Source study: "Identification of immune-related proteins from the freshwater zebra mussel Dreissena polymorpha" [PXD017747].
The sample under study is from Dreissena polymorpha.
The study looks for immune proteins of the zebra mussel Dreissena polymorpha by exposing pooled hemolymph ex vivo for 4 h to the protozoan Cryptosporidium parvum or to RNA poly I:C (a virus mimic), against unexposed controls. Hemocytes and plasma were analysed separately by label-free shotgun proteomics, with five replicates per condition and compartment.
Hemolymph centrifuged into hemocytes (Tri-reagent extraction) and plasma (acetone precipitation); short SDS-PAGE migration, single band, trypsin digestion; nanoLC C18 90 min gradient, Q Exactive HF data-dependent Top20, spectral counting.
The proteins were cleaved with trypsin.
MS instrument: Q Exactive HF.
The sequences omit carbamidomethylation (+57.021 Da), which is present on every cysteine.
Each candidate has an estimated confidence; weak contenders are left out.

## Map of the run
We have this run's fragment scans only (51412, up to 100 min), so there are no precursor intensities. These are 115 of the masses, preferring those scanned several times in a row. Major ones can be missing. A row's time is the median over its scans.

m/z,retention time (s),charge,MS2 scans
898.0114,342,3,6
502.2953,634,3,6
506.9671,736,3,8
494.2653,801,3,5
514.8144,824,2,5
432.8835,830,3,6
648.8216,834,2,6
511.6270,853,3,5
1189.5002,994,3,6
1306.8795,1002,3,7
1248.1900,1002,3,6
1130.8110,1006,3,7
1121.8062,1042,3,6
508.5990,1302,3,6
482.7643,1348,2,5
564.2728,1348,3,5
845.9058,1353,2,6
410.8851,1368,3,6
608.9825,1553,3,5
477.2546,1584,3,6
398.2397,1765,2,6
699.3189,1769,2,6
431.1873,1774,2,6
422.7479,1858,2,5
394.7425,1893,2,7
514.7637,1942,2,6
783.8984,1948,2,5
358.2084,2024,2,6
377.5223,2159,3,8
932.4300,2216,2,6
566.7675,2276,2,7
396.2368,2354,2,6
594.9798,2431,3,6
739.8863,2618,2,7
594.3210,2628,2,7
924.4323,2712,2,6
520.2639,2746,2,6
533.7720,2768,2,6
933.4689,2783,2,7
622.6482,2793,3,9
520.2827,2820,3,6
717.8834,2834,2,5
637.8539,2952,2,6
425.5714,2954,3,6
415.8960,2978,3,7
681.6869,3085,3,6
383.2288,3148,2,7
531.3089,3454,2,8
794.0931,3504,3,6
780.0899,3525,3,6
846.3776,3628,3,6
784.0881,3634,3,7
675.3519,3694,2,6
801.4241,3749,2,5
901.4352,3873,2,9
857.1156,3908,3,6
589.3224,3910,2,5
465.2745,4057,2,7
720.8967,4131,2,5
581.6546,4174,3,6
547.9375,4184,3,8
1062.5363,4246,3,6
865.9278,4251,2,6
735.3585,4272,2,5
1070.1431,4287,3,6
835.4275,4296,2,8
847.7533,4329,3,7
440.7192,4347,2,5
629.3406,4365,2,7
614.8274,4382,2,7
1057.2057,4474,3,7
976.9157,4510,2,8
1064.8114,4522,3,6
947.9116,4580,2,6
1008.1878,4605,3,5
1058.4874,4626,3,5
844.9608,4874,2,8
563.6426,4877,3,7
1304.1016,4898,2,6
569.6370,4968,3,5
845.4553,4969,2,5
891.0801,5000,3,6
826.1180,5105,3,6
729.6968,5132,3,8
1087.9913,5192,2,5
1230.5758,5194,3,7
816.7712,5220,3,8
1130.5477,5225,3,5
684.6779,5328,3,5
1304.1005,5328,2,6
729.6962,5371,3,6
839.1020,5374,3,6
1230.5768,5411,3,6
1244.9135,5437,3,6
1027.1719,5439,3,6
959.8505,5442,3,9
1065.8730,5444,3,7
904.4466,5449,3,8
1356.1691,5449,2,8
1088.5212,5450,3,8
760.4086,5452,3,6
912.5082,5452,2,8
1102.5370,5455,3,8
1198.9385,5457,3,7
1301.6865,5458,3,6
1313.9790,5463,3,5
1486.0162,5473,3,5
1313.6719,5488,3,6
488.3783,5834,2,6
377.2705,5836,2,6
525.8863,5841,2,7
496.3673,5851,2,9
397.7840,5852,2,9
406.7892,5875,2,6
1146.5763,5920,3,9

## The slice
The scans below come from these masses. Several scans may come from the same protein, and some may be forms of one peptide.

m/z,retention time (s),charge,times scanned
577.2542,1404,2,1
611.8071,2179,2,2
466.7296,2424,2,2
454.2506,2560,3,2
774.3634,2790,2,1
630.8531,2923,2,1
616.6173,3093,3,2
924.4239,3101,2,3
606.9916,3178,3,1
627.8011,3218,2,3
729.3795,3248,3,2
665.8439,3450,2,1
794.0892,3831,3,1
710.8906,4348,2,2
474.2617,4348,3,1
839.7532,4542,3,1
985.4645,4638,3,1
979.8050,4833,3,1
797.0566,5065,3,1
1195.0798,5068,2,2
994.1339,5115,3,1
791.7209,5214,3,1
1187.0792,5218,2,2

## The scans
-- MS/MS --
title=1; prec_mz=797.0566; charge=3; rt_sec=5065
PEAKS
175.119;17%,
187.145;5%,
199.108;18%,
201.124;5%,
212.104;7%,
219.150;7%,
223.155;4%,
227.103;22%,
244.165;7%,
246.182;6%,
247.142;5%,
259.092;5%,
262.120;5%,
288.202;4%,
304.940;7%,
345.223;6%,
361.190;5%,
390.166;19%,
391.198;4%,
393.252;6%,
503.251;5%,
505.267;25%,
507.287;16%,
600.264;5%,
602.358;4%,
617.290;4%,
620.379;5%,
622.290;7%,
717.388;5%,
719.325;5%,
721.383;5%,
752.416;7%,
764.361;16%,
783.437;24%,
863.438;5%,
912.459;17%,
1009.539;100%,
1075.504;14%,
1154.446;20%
Proposed sequence: VFIM[+15.9949]DNCEELIPEYLNFVK [0.99]
Source protein: Histidine kinase/HSP90-like ATPase domain-containing protein (DPMN_094843, A0A9D4L5F0)
Ion assignments: {"1009.539": "y8", "505.267": "y8^2+", "783.437": "y6", "227.103": "internal PE", "1154.446": "b9", "390.166": "internal PEY", "199.108": "internal PE-CO", "764.361": "internal PEYLNF", "507.287": "y4", "219.150": "a2", "622.290": "b5", "393.252": "y3", "246.182": "y2", "247.142": "b2", "259.092": "internal EE", "503.251": "internal IPEY", "620.379": "y5", "262.120": "internal NF", "617.290": "internal PEYLN", "391.198": "internal YLN"}

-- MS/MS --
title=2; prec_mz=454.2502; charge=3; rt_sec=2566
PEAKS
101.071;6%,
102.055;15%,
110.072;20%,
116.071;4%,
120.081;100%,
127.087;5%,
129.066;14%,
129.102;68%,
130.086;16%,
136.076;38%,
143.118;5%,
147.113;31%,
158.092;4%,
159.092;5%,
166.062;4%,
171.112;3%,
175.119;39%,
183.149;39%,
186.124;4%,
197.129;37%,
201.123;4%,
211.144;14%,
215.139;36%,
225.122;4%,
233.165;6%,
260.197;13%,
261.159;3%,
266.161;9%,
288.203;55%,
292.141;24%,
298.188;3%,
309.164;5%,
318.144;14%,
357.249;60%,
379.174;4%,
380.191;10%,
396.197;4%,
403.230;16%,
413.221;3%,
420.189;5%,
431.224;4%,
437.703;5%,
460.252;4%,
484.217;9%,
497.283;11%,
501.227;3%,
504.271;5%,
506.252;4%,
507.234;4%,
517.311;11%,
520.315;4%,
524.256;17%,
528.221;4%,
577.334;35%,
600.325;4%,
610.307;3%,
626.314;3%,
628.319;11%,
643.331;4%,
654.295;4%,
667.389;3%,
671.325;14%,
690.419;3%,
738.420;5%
Proposed sequence: K[+43.0058]HSQFIGYPIK [0.85]
Source protein: Histidine kinase/HSP90-like ATPase domain-containing protein (DPMN_094843, A0A9D4L5F0)
Ion assignments: {"120.081": "imm F", "129.102": "y1-H2O", "357.249": "y3", "183.149": "internal PI-CO", "136.076": "imm Y", "577.334": "y5", "147.113": "y1", "292.141": "b2-NH3", "110.072": "imm H", "524.256": "b4", "130.086": "y1-NH3", "671.325": "b5", "318.144": "internal GYP", "211.144": "internal PI", "260.197": "y2", "101.071": "imm Q", "233.165": "internal FI-CO", "143.118": "internal IG-CO", "309.164": "b2", "520.315": "y4", "654.295": "b5-NH3", "507.234": "b4-NH3", "643.331": "a5", "379.174": "b3-NH3", "396.197": "b3", "506.252": "b4-H2O", "690.419": "y6", "171.112": "internal IG", "261.159": "internal FI"}

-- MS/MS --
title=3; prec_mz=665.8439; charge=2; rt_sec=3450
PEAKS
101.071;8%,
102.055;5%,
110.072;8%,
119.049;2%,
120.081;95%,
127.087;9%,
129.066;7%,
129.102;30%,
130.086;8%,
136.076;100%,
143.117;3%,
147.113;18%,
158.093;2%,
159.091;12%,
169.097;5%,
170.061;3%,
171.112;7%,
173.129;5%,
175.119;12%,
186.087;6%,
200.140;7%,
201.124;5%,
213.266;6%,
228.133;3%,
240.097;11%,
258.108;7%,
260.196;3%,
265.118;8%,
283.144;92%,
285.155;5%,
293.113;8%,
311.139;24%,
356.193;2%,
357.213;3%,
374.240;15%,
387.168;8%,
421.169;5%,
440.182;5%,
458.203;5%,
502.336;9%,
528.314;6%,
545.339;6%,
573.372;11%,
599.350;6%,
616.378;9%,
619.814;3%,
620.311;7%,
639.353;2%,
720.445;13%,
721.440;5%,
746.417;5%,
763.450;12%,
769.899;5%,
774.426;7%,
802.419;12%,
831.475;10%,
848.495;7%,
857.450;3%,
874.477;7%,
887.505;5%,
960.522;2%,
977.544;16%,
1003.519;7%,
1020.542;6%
Proposed sequence: FYEQFAK[+43.0058]NLK [0.90]
Source protein: Histidine kinase/HSP90-like ATPase domain-containing protein (DPMN_094843, A0A9D4L5F0)
Ion assignments: {"136.076": "imm Y", "120.081": "imm F", "283.144": "a2", "129.102": "y1-H2O", "311.139": "b2", "147.113": "y1", "374.240": "y3", "763.450": "y6", "240.097": "internal EQ-H2O", "616.378": "y5", "101.071": "imm Q", "265.118": "internal YE-CO", "293.113": "internal YE", "130.086": "y1-NH3", "1003.519": "y8-NH3", "874.477": "y7-NH3", "258.108": "internal EQ", "200.140": "internal NL-CO", "1020.542": "y8", "599.350": "y5-NH3", "545.339": "y4", "528.314": "y4-NH3", "440.182": "b3", "746.417": "y6-NH3", "421.169": "internal YEQ", "102.055": "imm E", "260.196": "y2", "228.133": "internal NL", "357.213": "y3-NH3"}

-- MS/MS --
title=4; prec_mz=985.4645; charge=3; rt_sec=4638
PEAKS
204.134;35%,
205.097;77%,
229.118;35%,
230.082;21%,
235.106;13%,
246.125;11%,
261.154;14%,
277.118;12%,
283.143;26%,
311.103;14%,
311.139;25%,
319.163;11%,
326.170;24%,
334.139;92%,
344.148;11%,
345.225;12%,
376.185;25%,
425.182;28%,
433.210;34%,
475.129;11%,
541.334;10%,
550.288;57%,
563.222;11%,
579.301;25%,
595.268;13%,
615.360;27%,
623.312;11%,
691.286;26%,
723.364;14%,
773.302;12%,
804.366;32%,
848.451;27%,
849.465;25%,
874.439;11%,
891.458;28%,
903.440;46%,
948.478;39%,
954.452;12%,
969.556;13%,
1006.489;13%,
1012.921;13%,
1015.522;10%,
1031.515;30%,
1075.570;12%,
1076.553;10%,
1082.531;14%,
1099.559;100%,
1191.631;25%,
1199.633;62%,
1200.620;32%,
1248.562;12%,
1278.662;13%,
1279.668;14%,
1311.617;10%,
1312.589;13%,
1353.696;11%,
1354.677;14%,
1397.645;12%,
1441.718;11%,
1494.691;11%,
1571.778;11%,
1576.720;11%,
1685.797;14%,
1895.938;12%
Proposed sequence: GFEVVYM[+15.9949]TDPIDEYSVQQLKEFDGK as its M+1 isotope [0.99]
Source protein: Histidine kinase/HSP90-like ATPase domain-containing protein (DPMN_094843, A0A9D4L5F0)
Ion assignments: {"334.139": "b3", "205.097": "b2", "948.478": "y16^2+", "204.134": "y2", "433.210": "b4", "376.185": "internal FEV", "1191.631": "y10", "326.170": "internal DPI", "1279.668": "y11 isotope", "723.364": "y6", "1685.797": "y14", "595.268": "y5", "1278.662": "y11", "1895.938": "y16", "319.163": "y3", "1441.718": "y12"}

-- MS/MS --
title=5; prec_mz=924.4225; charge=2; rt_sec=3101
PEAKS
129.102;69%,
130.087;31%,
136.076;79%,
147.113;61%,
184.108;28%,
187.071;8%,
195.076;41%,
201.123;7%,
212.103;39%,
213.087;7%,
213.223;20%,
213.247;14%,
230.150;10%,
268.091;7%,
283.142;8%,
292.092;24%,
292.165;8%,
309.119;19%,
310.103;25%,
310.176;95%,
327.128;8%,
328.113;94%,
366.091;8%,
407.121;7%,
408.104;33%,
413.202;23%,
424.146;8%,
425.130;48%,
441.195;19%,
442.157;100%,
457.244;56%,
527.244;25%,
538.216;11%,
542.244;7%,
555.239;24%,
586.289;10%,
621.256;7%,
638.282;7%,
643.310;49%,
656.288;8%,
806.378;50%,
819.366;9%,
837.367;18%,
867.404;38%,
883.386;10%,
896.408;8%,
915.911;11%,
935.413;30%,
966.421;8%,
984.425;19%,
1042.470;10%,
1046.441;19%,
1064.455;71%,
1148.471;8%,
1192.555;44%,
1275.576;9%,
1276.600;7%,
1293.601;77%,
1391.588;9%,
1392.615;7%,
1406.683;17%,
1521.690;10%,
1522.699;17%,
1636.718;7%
Proposed sequence: NPDDITKEEYGEFYK [0.99]
Source protein: Histidine kinase/HSP90-like ATPase domain-containing protein (DPMN_094843, A0A9D4L5F0)
Ion assignments: {"442.157": "b4", "310.176": "y2", "328.113": "internal PDD", "136.076": "imm Y", "1293.601": "y10", "1064.455": "y8", "129.102": "y1-H2O", "147.113": "y1", "457.244": "y3", "806.378": "y6", "643.310": "y5", "425.130": "b4-NH3", "1192.555": "y9", "195.076": "b2-NH3", "212.103": "b2", "867.404": "y14^2+", "130.087": "y1-NH3", "935.413": "y7", "184.108": "a2", "310.103": "b3-NH3", "527.244": "a5", "555.239": "b5", "1046.441": "y8-H2O", "441.195": "internal PDDI", "309.119": "b3-H2O", "1406.683": "y11", "538.216": "b5-NH3", "915.911": "prec-NH3^2+", "1042.470": "b9", "230.150": "internal TK", "586.289": "y4", "1391.588": "b12", "1275.576": "y10-H2O", "292.165": "y2-H2O", "327.128": "b3", "424.146": "b4-H2O", "187.071": "internal GE", "896.408": "b8-NH3", "656.288": "b6", "213.087": "internal PD", "1636.718": "y13", "638.282": "b6-H2O", "542.244": "internal PDDIT"}

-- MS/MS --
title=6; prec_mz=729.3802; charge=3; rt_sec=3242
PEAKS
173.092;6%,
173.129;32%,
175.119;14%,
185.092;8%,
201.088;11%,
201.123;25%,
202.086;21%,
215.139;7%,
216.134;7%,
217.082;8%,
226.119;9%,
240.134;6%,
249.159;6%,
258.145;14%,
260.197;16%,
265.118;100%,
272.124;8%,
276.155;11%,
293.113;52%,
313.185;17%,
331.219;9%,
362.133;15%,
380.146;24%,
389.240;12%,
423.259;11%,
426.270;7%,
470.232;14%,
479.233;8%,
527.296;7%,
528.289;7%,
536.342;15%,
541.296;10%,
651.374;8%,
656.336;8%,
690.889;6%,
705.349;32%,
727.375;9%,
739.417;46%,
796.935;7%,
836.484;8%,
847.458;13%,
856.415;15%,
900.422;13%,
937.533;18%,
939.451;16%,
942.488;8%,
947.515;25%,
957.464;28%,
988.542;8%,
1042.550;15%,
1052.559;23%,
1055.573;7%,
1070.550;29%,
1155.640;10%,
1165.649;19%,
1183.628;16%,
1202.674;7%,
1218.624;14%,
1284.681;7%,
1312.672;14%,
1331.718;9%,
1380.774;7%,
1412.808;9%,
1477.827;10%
Proposed sequence: YESLTDPSKLDTGKDLYIK [0.99]
Source protein: Histidine kinase/HSP90-like ATPase domain-containing protein (DPMN_094843, A0A9D4L5F0)
Ion assignments: {"265.118": "a2", "293.113": "b2", "739.417": "y13^2+", "173.129": "internal SL-CO", "947.515": "y17^2+", "201.123": "internal SL", "380.146": "b3", "1052.559": "y9", "1165.649": "y10", "937.533": "y8", "313.185": "internal PSK", "260.197": "y2", "362.133": "b3-H2O", "536.342": "y4", "847.458": "y15^2+", "423.259": "y3", "541.296": "internal PSKLD", "1477.827": "y13", "185.092": "internal PS", "651.374": "y5", "217.082": "internal ES", "836.484": "y7", "796.935": "y14^2+", "426.270": "internal PSKL", "1380.774": "y12", "215.139": "internal LT", "216.134": "internal SK", "690.889": "y12^2+"}
Probably mixed in: RAALDEAETILEK, 2+, precursor 729.89. Ions: y2 276.155, y3 389.240, b5 527.296, b6 656.336, b7 727.375, b8 856.415, b9 957.464, b10 1070.550, b11 1183.628, b12 1312.672

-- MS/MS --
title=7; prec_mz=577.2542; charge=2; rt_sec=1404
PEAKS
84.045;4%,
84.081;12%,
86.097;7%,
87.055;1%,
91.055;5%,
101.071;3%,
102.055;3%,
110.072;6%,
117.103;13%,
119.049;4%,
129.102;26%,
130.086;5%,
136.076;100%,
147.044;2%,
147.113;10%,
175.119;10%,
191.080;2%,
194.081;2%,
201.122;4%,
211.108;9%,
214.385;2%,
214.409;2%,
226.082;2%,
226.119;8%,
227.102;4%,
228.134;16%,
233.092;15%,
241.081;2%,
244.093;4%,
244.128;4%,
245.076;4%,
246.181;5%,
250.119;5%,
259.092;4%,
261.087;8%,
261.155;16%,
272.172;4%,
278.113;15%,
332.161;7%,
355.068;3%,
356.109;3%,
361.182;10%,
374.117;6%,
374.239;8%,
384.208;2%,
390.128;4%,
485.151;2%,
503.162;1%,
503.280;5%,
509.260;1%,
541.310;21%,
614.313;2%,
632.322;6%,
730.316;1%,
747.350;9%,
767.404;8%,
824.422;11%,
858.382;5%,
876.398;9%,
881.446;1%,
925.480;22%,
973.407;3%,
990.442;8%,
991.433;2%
Proposed sequence: YNEDEELNK [0.99]
Source protein: Histidine kinase/HSP90-like ATPase domain-containing protein (DPMN_094843, A0A9D4L5F0)
Ion assignments: {"136.076": "imm Y", "129.102": "y1-H2O", "261.155": "y2", "228.134": "internal LN", "278.113": "b2", "84.081": "imm K-NH3", "147.113": "y1", "747.350": "y6", "876.398": "y7", "990.442": "y8", "374.239": "y3", "261.087": "b2-NH3", "86.097": "imm L/I", "374.117": "internal EDE", "632.322": "y5", "250.119": "a2", "503.280": "y4", "858.382": "y7-H2O", "130.086": "y1-NH3", "84.045": "imm E-H2O", "259.092": "internal EE", "244.093": "internal NE", "390.128": "b3-NH3", "244.128": "y2-NH3", "245.076": "internal ED", "973.407": "y8-NH3", "356.109": "internal EDE-H2O", "102.055": "imm E", "614.313": "y5-H2O", "241.081": "internal EE-H2O", "226.082": "internal NE-H2O", "503.162": "internal EDEE", "87.055": "imm N"}

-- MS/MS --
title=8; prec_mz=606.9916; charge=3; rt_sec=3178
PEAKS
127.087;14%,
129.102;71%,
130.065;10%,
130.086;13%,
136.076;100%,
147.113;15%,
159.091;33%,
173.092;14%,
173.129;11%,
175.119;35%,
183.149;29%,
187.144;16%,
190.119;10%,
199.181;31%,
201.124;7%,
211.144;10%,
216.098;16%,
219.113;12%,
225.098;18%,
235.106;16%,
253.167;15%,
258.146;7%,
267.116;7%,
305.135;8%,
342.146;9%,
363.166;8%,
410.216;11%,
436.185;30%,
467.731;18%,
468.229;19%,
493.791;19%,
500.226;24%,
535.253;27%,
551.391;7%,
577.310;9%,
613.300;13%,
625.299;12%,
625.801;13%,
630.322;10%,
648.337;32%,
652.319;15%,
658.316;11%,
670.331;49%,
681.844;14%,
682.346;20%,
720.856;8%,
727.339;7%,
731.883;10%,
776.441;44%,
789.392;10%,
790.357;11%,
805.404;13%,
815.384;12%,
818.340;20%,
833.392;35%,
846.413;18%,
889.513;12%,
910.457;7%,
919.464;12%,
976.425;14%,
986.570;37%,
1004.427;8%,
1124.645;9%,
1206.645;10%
Proposed sequence: HSQFIGYPIKLVCEK [0.99]
Source protein: Histidine kinase/HSP90-like ATPase domain-containing protein (DPMN_094843, A0A9D4L5F0)
Ion assignments: {"136.076": "imm Y", "129.102": "y1-H2O", "670.331": "b6", "776.441": "y6", "986.570": "y8", "833.392": "b7", "648.337": "y5", "436.185": "y3", "183.149": "internal PI-CO", "535.253": "y4", "500.226": "b4", "493.791": "y8^2+", "225.098": "b2", "216.098": "internal SQ", "147.113": "y1", "652.319": "b6-H2O", "613.300": "b5", "130.086": "y1-NH3", "815.384": "b7-H2O", "889.513": "y7", "211.144": "internal PI", "630.322": "y5-H2O", "1206.645": "y10", "577.310": "b10-H2O^2+", "363.166": "internal SQF", "258.146": "y2-H2O", "551.391": "internal PIKLV"}

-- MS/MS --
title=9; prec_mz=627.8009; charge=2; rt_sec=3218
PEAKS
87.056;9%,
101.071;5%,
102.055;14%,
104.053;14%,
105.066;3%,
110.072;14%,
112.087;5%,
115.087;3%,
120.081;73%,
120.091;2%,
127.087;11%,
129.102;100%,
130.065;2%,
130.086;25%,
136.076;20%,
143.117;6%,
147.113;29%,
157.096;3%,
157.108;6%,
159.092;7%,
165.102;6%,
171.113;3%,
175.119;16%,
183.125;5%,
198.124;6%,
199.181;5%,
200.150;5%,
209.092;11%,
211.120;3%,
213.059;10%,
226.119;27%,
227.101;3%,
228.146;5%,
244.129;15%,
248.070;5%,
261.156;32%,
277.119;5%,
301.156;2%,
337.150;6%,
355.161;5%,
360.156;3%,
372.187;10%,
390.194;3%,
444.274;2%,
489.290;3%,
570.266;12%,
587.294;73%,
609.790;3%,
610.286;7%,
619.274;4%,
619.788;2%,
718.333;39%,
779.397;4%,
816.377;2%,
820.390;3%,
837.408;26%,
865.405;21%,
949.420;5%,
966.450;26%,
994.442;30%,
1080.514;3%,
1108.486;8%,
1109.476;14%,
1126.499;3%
Proposed sequence: RAPFDMFENK [0.99]
Source protein: Histidine kinase/HSP90-like ATPase domain-containing protein (DPMN_094843, A0A9D4L5F0)
Ion assignments: {"129.102": "y1-H2O", "120.081": "imm F", "587.294": "b5", "718.333": "b6", "261.156": "y2", "994.442": "b8", "147.113": "y1", "837.408": "a7", "966.450": "a8", "130.086": "y1-NH3", "865.405": "b7", "244.129": "y2-NH3", "102.055": "imm E", "104.053": "imm M", "570.266": "b5-NH3", "372.187": "y3-H2O", "87.056": "imm N", "1108.486": "b9", "200.150": "a2", "112.087": "imm R-NH3", "277.119": "internal FE", "228.146": "b2", "360.156": "internal PFD", "390.194": "y3", "211.120": "b2-NH3"}

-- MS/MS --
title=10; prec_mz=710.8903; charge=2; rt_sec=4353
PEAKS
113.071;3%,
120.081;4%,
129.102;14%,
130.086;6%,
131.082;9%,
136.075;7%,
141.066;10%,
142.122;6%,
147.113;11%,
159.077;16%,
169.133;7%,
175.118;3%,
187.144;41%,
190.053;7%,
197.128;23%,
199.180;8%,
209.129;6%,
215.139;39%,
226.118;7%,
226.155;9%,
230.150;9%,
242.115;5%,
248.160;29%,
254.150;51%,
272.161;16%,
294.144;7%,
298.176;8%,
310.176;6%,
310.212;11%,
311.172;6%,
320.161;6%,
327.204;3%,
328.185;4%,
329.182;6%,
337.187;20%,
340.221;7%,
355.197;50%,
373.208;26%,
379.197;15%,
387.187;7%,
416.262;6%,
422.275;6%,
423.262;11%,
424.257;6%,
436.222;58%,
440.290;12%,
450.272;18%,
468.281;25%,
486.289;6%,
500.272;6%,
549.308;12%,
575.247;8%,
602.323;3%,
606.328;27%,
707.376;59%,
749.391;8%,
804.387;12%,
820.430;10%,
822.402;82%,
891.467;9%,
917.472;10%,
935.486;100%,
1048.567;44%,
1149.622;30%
Proposed sequence: GTLTLIDTGIGMTK [0.99]
Source protein: Histidine kinase/HSP90-like ATPase domain-containing protein (DPMN_094843, A0A9D4L5F0)
Ion assignments: {"935.486": "y9", "822.402": "y8", "707.376": "y7", "436.222": "y4", "254.150": "b3-H2O", "355.197": "b4-H2O", "1048.567": "y10", "187.144": "internal TL-CO", "215.139": "internal TL", "1149.622": "y11", "248.160": "y2", "606.328": "y6", "373.208": "b4", "468.281": "b5-H2O", "197.128": "internal TL-H2O", "272.161": "b3", "159.077": "b2", "379.197": "y3", "129.102": "y1-H2O", "549.308": "y5", "804.387": "y8-H2O", "147.113": "y1", "141.066": "b2-H2O", "917.472": "y9-H2O", "131.082": "a2", "230.150": "y2-H2O", "387.187": "internal IDTG", "329.182": "internal TGIG", "130.086": "y1-NH3", "486.289": "b5"}

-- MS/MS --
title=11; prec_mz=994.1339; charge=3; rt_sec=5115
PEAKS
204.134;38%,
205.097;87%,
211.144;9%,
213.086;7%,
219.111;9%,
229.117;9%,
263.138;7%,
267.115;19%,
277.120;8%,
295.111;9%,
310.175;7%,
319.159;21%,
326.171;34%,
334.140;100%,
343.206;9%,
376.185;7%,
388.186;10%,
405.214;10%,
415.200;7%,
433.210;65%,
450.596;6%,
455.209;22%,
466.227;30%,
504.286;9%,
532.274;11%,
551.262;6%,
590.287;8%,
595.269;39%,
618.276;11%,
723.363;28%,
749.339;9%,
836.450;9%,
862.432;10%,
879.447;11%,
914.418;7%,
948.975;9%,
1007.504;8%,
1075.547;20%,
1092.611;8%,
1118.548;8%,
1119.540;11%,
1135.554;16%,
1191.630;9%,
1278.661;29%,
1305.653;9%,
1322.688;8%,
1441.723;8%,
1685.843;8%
Proposed sequence: no peptide assigned

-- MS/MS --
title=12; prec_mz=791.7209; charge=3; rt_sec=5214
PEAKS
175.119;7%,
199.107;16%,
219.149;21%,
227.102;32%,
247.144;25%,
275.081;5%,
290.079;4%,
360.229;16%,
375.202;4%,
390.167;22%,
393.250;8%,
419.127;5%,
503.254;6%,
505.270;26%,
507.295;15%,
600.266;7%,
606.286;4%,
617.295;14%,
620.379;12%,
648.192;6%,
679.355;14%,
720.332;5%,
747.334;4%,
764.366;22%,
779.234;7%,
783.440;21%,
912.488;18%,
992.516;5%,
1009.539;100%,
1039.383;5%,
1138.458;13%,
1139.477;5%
Relative to scan 1, the neutral mass is about 16.01 Da lighter. Recurring here: scan 1's b2, y3, y4, y5, y6, y8 and y8^2+. Shifted by that mass: scan 1's b9 to 1138.458.
Proposed sequence: VFIMDNCEELIPEYLNFVK [0.99]
Source protein: Histidine kinase/HSP90-like ATPase domain-containing protein (DPMN_094843, A0A9D4L5F0)
Ion assignments: {"1009.539": "y8", "227.102": "internal PE", "505.270": "y8^2+", "247.144": "b2", "764.366": "internal PEYLNF", "390.167": "internal PEY", "219.149": "a2", "783.440": "y6", "912.488": "y7", "360.229": "b3", "199.107": "internal PE-CO", "507.295": "y4", "617.295": "internal PEYLN", "1138.458": "b9", "620.379": "y5", "393.250": "y3", "503.254": "internal IPEY", "720.332": "b6", "419.127": "internal CEE", "992.516": "y8-NH3", "275.081": "internal NC", "375.202": "internal LNF", "290.079": "internal CE"}

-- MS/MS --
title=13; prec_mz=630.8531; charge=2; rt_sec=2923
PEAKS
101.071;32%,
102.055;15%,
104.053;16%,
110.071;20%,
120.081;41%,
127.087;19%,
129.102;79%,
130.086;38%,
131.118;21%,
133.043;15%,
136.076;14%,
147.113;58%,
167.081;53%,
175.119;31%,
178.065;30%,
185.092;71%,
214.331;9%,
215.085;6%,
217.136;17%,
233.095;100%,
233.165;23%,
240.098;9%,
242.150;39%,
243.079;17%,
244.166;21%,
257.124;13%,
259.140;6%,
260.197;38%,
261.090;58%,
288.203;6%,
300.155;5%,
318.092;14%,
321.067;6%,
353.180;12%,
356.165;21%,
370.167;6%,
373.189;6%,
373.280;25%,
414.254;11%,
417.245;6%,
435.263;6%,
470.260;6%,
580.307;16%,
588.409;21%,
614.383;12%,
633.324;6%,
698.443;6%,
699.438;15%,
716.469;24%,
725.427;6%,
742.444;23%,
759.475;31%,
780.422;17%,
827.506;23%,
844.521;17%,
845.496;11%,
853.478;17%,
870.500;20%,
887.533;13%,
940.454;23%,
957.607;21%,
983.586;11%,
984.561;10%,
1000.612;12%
Proposed sequence: EMLQQSK[+43.0058]ILK [0.65]
Source protein: Histidine kinase/HSP90-like ATPase domain-containing protein (DPMN_094843, A0A9D4L5F0), if the peptide is right
Ion assignments: {"233.095": "a2", "129.102": "y1-H2O", "261.090": "b2", "147.113": "y1", "260.197": "y2", "130.086": "y1-NH3", "101.071": "imm Q", "759.475": "y6", "373.280": "y3", "742.444": "y6-NH3", "356.165": "b3-H2O", "870.500": "y7-NH3", "243.079": "b2-H2O", "104.053": "imm M", "102.055": "a1", "887.533": "y7", "1000.612": "y8", "614.383": "y5-NH3", "983.586": "y8-NH3", "373.189": "internal MLQ", "435.263": "y7-H2O^2+"}

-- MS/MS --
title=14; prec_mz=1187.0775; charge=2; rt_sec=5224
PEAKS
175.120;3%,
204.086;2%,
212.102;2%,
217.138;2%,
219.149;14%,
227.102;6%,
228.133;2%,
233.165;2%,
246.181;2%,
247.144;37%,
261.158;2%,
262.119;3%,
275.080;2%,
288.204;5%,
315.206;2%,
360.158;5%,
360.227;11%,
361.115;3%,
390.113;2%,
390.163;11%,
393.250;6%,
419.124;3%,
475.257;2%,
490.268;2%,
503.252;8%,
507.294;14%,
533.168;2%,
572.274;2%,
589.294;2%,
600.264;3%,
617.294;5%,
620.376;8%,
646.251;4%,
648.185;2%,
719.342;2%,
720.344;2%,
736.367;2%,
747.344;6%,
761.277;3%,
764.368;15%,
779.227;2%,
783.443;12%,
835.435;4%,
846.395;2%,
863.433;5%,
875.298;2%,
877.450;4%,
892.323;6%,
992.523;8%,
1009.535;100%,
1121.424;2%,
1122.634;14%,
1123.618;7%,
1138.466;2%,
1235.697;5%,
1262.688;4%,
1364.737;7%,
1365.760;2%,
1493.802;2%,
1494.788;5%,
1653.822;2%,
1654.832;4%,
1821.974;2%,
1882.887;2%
Same neutral mass as scan 12, in a different charge state and at about the same time. Shared peaks include that scan's b3, b6, b9, y3, y4, y5, y6 and y8.
Proposed sequence: VFIMDNCEELIPEYLNFVK [0.99]
Source protein: Histidine kinase/HSP90-like ATPase domain-containing protein (DPMN_094843, A0A9D4L5F0)
Ion assignments: {"1009.535": "y8", "247.144": "b2", "1122.634": "y9", "507.294": "y4", "219.149": "a2", "783.443": "y6", "360.227": "b3", "390.163": "internal PEY", "620.376": "y5", "503.252": "internal IPEY", "992.523": "y8-NH3", "1364.737": "y11", "393.250": "y3", "227.102": "internal PE", "1235.697": "y10", "617.294": "internal PEYLN", "360.158": "internal IMD", "262.119": "internal NF", "361.115": "internal MDN", "419.124": "internal CEE", "261.158": "internal FI", "533.168": "internal NCEE", "1493.802": "y12", "720.344": "b6", "490.268": "y4-NH3", "233.165": "internal FI-CO", "1138.466": "b9", "275.080": "internal NC", "1653.822": "y13", "1882.887": "y15", "246.181": "y2", "228.133": "internal LN", "1121.424": "b9-NH3"}

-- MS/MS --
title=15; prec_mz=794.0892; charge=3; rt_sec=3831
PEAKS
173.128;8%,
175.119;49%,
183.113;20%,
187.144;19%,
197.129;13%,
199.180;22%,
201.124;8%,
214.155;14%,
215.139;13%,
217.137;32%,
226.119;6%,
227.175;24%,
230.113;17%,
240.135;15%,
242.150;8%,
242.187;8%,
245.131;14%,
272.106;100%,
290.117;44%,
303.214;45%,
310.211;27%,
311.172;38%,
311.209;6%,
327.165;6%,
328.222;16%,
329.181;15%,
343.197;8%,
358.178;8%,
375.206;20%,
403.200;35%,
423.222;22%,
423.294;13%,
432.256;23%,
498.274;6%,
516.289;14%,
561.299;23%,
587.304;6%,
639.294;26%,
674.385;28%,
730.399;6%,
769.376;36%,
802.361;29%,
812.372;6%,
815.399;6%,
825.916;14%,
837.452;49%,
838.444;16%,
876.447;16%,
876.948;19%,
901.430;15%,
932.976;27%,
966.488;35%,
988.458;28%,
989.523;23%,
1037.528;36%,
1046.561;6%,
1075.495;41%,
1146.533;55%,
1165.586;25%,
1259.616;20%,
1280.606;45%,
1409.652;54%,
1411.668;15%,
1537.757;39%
Proposed sequence: GTMIILTIKEDQAEYLEEKR [0.99]
Source protein: Histidine kinase/HSP90-like ATPase domain-containing protein (DPMN_094843, A0A9D4L5F0)
Ion assignments: {"272.106": "b3-H2O", "1409.652": "y11", "837.452": "y6", "175.119": "y1", "1280.606": "y10", "303.214": "y2", "290.117": "b3", "1537.757": "y12", "769.376": "y12^2+", "1037.528": "y8", "966.488": "y7", "403.200": "b4", "217.137": "internal MI-CO", "674.385": "y5", "932.976": "y15^2+", "310.211": "internal ILT-H2O", "1165.586": "y9", "227.175": "internal II", "989.523": "y16^2+", "432.256": "y3", "561.299": "y4", "199.180": "internal II-CO", "375.206": "a4", "876.948": "y14^2+ isotope", "187.144": "internal LT-CO", "328.222": "internal ILT", "876.447": "y14^2+", "329.181": "y5-NH3^2+", "245.131": "internal MI", "825.916": "y13^2+", "516.289": "b5", "197.129": "internal LT-H2O", "215.139": "internal LT", "242.187": "internal IK", "498.274": "b5-H2O"}
Probably mixed in: VTQLASSVYSEFEK, 2+, precursor 794.40. Ions: b2 201.124, y3 423.222, y5 639.294, y6 802.361, y7 901.430, y8 988.458, y9 1075.495, y10 1146.533, y11 1259.616

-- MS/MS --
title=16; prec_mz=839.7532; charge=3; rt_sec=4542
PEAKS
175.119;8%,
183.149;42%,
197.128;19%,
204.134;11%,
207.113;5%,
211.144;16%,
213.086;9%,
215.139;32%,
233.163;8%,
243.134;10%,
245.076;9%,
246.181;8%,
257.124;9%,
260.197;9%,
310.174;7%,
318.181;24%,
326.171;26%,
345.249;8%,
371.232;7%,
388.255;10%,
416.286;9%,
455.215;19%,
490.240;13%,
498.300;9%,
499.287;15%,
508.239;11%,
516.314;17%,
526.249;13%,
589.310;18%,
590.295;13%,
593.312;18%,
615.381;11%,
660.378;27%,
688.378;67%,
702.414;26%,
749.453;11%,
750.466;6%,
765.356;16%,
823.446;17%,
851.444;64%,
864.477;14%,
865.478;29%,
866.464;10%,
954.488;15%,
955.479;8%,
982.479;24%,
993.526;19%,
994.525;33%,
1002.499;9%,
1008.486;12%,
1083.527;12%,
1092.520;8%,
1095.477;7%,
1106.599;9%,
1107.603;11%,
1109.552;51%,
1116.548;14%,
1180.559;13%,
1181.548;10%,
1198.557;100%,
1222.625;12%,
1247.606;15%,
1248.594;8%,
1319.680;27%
Proposed sequence: RGFEVVYMTDPIDEYSVQQLK [0.99]
Source protein: Histidine kinase/HSP90-like ATPase domain-containing protein (DPMN_094843, A0A9D4L5F0)
Ion assignments: {"1198.557": "b10", "688.378": "b6", "851.444": "b7", "1109.552": "y9", "183.149": "internal PI-CO", "994.525": "y8", "865.478": "y7", "660.378": "a6", "1319.680": "y11", "326.171": "internal DPI", "702.414": "y6", "982.479": "b8", "455.215": "internal PIDE", "589.310": "b5", "516.314": "y4", "823.446": "a7", "211.144": "internal PI", "499.287": "y4-NH3", "954.488": "a8", "490.240": "b4", "1222.625": "y10", "1083.527": "b9", "615.381": "y5", "388.255": "y3", "213.086": "internal DP", "245.076": "internal DE", "498.300": "y4-H2O", "260.197": "y2", "257.124": "internal QQ", "1092.520": "y9-NH3", "371.232": "y3-NH3"}
Probably mixed in: EIETAIKSETSGYLEDGYLAVVK, 3+, precursor 839.10. Ions: b2 243.134, y2 246.181, y3 345.249, y4 416.286, y7 749.453, y8 864.477, y9 993.526

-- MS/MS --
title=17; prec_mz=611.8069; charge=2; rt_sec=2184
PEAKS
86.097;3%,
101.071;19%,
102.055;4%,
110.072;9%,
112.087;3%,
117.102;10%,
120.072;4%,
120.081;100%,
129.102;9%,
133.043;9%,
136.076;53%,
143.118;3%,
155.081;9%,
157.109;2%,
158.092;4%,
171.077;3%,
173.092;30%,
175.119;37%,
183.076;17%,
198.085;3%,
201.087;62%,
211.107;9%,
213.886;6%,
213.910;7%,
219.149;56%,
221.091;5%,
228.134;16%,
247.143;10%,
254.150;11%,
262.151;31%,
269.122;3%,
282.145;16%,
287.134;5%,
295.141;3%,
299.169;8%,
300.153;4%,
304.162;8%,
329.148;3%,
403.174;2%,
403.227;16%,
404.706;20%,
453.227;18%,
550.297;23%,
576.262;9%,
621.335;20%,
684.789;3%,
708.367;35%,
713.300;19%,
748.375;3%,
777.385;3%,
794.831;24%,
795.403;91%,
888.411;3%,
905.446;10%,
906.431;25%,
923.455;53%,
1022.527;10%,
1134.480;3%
Proposed sequence: EAVQSSAFVER [0.99]
Source protein: Histidine kinase/HSP90-like ATPase domain-containing protein (DPMN_094843, A0A9D4L5F0)
Ion assignments: {"120.081": "imm F", "795.403": "y7", "201.087": "b2", "219.149": "internal FV-CO", "923.455": "y8", "175.119": "y1", "708.367": "y6", "173.092": "a2", "906.431": "y8-NH3", "550.297": "y4", "621.335": "y5", "101.071": "imm Q", "453.227": "y8-H2O^2+", "183.076": "b2-H2O", "403.227": "y3", "228.134": "internal VQ", "282.145": "b3-H2O", "247.143": "internal FV", "1022.527": "y9", "905.446": "y8-H2O", "299.169": "internal AVQ", "304.162": "y2", "287.134": "y2-NH3", "158.092": "y1-NH3", "102.055": "a1", "300.153": "b3", "777.385": "y7-H2O", "112.087": "imm R-NH3", "157.109": "y1-H2O"}

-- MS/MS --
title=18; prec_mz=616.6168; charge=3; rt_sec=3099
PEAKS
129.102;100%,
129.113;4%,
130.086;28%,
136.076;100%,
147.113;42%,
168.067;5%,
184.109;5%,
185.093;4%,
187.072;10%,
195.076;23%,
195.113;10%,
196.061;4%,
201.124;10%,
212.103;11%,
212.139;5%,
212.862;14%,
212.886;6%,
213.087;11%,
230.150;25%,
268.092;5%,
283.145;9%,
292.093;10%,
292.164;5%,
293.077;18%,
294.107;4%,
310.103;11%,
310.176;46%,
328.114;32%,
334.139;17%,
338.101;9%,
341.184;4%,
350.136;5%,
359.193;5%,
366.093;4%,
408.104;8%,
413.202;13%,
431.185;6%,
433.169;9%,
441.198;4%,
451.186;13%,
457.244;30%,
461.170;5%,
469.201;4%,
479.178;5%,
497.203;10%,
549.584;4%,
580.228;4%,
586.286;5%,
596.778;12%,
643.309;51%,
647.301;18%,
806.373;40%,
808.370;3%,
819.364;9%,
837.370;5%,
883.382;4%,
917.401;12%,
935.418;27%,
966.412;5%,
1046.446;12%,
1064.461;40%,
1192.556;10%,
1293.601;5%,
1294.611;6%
Same neutral mass as scan 5, at another charge and at about the same time. Shared peaks include that scan's y3, y4, y5, y6, y7, y8, y9 and y10.
Proposed sequence: NPDDITKEEYGEFYK [0.99]
Source protein: Histidine kinase/HSP90-like ATPase domain-containing protein (DPMN_094843, A0A9D4L5F0)
Ion assignments: {"129.102": "y1-H2O", "136.076": "imm Y", "643.309": "y5", "310.176": "y2", "147.113": "y1", "1064.461": "y8", "806.373": "y6", "328.114": "internal PDD", "457.244": "y3", "130.086": "y1-NH3", "935.418": "y7", "230.150": "internal TK", "195.076": "b2-NH3", "647.301": "y10^2+", "334.139": "internal GEF", "596.778": "y9^2+", "1046.446": "y8-H2O", "917.401": "y7-H2O", "310.103": "b3-NH3", "212.103": "b2", "213.087": "internal PD", "187.072": "internal GE", "497.203": "internal YGEF", "1192.556": "y9", "1294.611": "y10 isotope", "184.109": "a2", "212.139": "internal TK-H2O", "350.136": "internal EYG", "1293.601": "y10", "292.164": "y2-H2O", "586.286": "y4", "359.193": "internal TKE", "479.178": "internal EEYG", "185.093": "internal PD-CO", "441.198": "internal PDDI", "341.184": "internal TKE-H2O"}

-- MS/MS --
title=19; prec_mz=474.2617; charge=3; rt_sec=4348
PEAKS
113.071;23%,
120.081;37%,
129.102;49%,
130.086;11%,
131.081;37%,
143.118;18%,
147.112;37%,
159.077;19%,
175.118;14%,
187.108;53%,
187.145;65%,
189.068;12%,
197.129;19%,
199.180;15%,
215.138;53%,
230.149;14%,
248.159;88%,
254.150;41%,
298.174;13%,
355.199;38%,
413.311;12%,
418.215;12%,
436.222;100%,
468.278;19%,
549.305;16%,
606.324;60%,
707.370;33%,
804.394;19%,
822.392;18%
The same neutral mass as scan 10, in a different charge state and at about the same time. Recurring here: scan 10's b2, y1, y2, y4, y5, y6, y7 and y8.
Proposed sequence: GTLTLIDTGIGMTK [0.99]
Source protein: Histidine kinase/HSP90-like ATPase domain-containing protein (DPMN_094843, A0A9D4L5F0)
Ion assignments: {"436.222": "y4", "248.159": "y2", "187.145": "internal TL-CO", "606.324": "y6", "215.138": "internal TL", "129.102": "y1-H2O", "254.150": "b3-H2O", "355.199": "b4-H2O", "131.081": "a2", "147.112": "y1", "707.370": "y7", "159.077": "b2", "804.394": "y8-H2O", "468.278": "b5-H2O", "197.129": "internal TL-H2O", "822.392": "y8", "549.305": "y5", "230.149": "y2-H2O", "418.215": "y4-H2O", "189.068": "internal GM", "130.086": "y1-NH3"}

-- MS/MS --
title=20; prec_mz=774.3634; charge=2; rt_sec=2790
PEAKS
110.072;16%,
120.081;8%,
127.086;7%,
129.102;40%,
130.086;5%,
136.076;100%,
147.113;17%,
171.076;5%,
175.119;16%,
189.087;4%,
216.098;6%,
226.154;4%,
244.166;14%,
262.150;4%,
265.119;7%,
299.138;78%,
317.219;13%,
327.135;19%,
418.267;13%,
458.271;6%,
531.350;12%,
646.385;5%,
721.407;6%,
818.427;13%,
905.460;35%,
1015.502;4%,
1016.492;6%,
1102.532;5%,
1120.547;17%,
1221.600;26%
Proposed sequence: YYTSQSGDDLTGLK [0.99]
Source protein: Histidine kinase/HSP90-like ATPase domain-containing protein (DPMN_094843, A0A9D4L5F0)
Ion assignments: {"136.076": "imm Y", "299.138": "a2", "129.102": "y1-H2O", "905.460": "y9", "1221.600": "y12", "327.135": "b2", "1120.547": "y11", "147.113": "y1", "418.267": "y4", "818.427": "y8", "317.219": "y3", "531.350": "y5", "265.119": "internal YT", "1016.492": "y10-NH3", "216.098": "internal SQ", "171.076": "internal TS-H2O", "130.086": "y1-NH3", "1102.532": "y11-H2O", "646.385": "y6", "1015.502": "y10-H2O", "189.087": "internal TS"}

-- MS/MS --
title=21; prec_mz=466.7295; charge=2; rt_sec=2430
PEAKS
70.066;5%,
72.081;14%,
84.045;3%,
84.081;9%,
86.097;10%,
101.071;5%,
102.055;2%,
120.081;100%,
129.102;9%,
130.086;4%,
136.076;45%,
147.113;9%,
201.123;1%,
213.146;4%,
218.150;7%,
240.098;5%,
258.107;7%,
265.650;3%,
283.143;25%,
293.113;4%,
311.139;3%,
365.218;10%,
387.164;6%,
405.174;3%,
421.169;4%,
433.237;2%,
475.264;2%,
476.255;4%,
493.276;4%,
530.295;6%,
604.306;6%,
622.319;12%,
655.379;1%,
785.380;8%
Against scan 3, this peptide measures about 398.23 Da lighter. Shared peaks include scan 3's b2 and y1. Moved by the same mass: scan 3's y5 to 218.150 (y2 here), y6 to 365.218 (y3 here), y8 to 622.319 (y5 here).
Proposed sequence: FYEQFAK [0.99]
Source protein: Histidine kinase/HSP90-like ATPase domain-containing protein (DPMN_094843, A0A9D4L5F0)
Ion assignments: {"120.081": "imm F", "136.076": "imm Y", "283.143": "a2", "622.319": "y5", "365.218": "y3", "129.102": "y1-H2O", "147.113": "y1", "84.081": "imm K-NH3", "785.380": "y6", "218.150": "y2", "258.107": "internal EQ", "604.306": "y5-H2O", "387.164": "internal EQF-H2O", "101.071": "imm Q", "240.098": "internal EQ-H2O", "421.169": "internal YEQ", "493.276": "y4", "130.086": "y1-NH3", "293.113": "internal YE", "84.045": "imm E-H2O", "311.139": "b2", "405.174": "internal EQF", "475.264": "y4-H2O", "102.055": "imm E", "201.123": "y2-NH3"}

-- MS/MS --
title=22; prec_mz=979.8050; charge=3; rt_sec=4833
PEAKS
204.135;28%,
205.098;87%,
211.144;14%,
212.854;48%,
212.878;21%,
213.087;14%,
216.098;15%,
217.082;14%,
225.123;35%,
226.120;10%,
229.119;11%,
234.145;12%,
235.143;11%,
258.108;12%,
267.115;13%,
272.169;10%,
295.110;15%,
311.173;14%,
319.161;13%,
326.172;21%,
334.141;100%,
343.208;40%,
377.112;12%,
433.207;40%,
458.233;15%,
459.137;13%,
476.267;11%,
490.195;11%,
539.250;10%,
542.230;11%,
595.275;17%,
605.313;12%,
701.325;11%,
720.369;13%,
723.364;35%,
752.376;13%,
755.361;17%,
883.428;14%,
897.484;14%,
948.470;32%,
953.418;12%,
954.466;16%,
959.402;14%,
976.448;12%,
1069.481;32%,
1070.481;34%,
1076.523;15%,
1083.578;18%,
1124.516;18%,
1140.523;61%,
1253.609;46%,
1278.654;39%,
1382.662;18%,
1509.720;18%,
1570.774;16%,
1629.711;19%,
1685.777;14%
Proposed sequence: GFEVVYMTDPIDEYSVQQLKEFDGK [0.90]
Source protein: Histidine kinase/HSP90-like ATPase domain-containing protein (DPMN_094843, A0A9D4L5F0)
Ion assignments: {"334.141": "b3", "205.098": "b2", "433.207": "b4", "1278.654": "y11", "723.364": "y6", "948.470": "y16^2+", "204.135": "y2", "326.172": "internal DPI", "595.275": "y5", "1570.774": "y13", "1685.777": "y14", "319.161": "y3"}

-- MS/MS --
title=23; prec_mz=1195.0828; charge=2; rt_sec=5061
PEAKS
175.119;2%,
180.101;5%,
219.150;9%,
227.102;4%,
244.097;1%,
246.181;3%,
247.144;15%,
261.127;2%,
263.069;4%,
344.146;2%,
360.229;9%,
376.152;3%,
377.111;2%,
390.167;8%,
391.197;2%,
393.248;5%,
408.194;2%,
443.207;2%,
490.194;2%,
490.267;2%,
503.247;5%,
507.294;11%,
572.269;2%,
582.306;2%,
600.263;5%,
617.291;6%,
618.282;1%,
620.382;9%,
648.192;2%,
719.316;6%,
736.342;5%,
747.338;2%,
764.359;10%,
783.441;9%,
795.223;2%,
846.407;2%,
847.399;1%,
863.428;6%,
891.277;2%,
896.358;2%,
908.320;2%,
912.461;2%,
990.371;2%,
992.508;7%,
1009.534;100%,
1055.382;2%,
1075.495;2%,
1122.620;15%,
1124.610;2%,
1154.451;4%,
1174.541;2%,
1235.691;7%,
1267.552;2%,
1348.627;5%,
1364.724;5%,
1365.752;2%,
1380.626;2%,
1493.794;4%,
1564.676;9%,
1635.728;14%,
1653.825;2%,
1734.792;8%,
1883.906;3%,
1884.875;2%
The same neutral mass as scan 1, at another charge and at about the same time. The peaks in common include scan 1's b2, b9, y2, y3, y4, y5, y6 and y8.
Proposed sequence: VFIM[+15.9949]DNCEELIPEYLNFVK [0.99]
Source protein: Histidine kinase/HSP90-like ATPase domain-containing protein (DPMN_094843, A0A9D4L5F0)
Ion assignments: {"1009.534": "y8", "247.144": "b2", "1122.620": "y9", "507.294": "y4", "764.359": "internal PEYLNF", "219.150": "a2", "783.441": "y6", "360.229": "b3", "620.382": "y5", "390.167": "internal PEY", "992.508": "y8-NH3", "1235.691": "y10", "719.316": "b6-NH3", "617.291": "internal PEYLN", "736.342": "b6", "503.247": "internal IPEY", "393.248": "y3", "227.102": "internal PE", "1154.451": "b9", "263.069": "internal M[+15.9949]D", "1493.794": "y12", "376.152": "internal IM[+15.9949]D", "246.181": "y2", "408.194": "internal FIM[+15.9949]", "1267.552": "b10", "261.127": "internal IM[+15.9949]", "490.267": "y4-NH3", "490.194": "internal IM[+15.9949]DN", "391.197": "internal YLN", "896.358": "b7", "377.111": "internal M[+15.9949]DN", "1653.825": "y13", "1380.626": "b11"}

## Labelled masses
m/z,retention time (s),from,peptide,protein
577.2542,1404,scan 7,YNEDEELNK,Histidine kinase/HSP90-like ATPase domain-containing protein (A0A9D4L5F0)
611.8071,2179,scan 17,EAVQSSAFVER,Histidine kinase/HSP90-like ATPase domain-containing protein (A0A9D4L5F0)
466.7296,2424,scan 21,FYEQFAK,Histidine kinase/HSP90-like ATPase domain-containing protein (A0A9D4L5F0)
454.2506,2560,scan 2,K[+43.0058]HSQFIGYPIK,Histidine kinase/HSP90-like ATPase domain-containing protein (A0A9D4L5F0)
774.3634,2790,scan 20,YYTSQSGDDLTGLK,Histidine kinase/HSP90-like ATPase domain-containing protein (A0A9D4L5F0)
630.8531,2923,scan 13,EMLQQSK[+43.0058]ILK (uncertain),"Histidine kinase/HSP90-like ATPase domain-containing protein (A0A9D4L5F0), if the peptide is right"
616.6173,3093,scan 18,NPDDITKEEYGEFYK,Histidine kinase/HSP90-like ATPase domain-containing protein (A0A9D4L5F0)
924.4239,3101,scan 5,NPDDITKEEYGEFYK,Histidine kinase/HSP90-like ATPase domain-containing protein (A0A9D4L5F0)
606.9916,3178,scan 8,HSQFIGYPIKLVCEK,Histidine kinase/HSP90-like ATPase domain-containing protein (A0A9D4L5F0)
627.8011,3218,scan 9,RAPFDMFENK,Histidine kinase/HSP90-like ATPase domain-containing protein (A0A9D4L5F0)
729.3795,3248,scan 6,YESLTDPSKLDTGKDLYIK,Histidine kinase/HSP90-like ATPase domain-containing protein (A0A9D4L5F0)
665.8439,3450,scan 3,FYEQFAK[+43.0058]NLK,Histidine kinase/HSP90-like ATPase domain-containing protein (A0A9D4L5F0)
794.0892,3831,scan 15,GTMIILTIKEDQAEYLEEKR,Histidine kinase/HSP90-like ATPase domain-containing protein (A0A9D4L5F0)
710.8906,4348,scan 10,GTLTLIDTGIGMTK,Histidine kinase/HSP90-like ATPase domain-containing protein (A0A9D4L5F0)
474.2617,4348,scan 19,GTLTLIDTGIGMTK,Histidine kinase/HSP90-like ATPase domain-containing protein (A0A9D4L5F0)
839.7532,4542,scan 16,RGFEVVYMTDPIDEYSVQQLK,Histidine kinase/HSP90-like ATPase domain-containing protein (A0A9D4L5F0)
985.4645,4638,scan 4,GFEVVYM[+15.9949]TDPIDEYSVQQLKEFDGK as its M+1 isotope,Histidine kinase/HSP90-like ATPase domain-containing protein (A0A9D4L5F0)
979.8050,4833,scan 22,GFEVVYMTDPIDEYSVQQLKEFDGK,Histidine kinase/HSP90-like ATPase domain-containing protein (A0A9D4L5F0)
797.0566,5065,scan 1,VFIM[+15.9949]DNCEELIPEYLNFVK,Histidine kinase/HSP90-like ATPase domain-containing protein (A0A9D4L5F0)
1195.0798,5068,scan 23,VFIM[+15.9949]DNCEELIPEYLNFVK,Histidine kinase/HSP90-like ATPase domain-containing protein (A0A9D4L5F0)
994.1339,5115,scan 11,not assigned,-
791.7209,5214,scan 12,VFIMDNCEELIPEYLNFVK,Histidine kinase/HSP90-like ATPase domain-containing protein (A0A9D4L5F0)
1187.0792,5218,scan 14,VFIMDNCEELIPEYLNFVK,Histidine kinase/HSP90-like ATPase domain-containing protein (A0A9D4L5F0)

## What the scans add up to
- Scans 1, 2, 3, 4, 5, 6, 7, 8, 9, 10, 12, 14, 15, 16, 17, 18, 19, 20, 21, 22 and 23: 15 peptides of Histidine kinase/HSP90-like ATPase domain-containing protein (DPMN_094843, A0A9D4L5F0). These scans cover residues 55-73, 81-94, 177-196, 203-218, 274-282, 290-304, 336-345, 358-376, 427-436, 455-468, 490-500 and 504-529 of its 724 residues. Scan 13 may belong here too.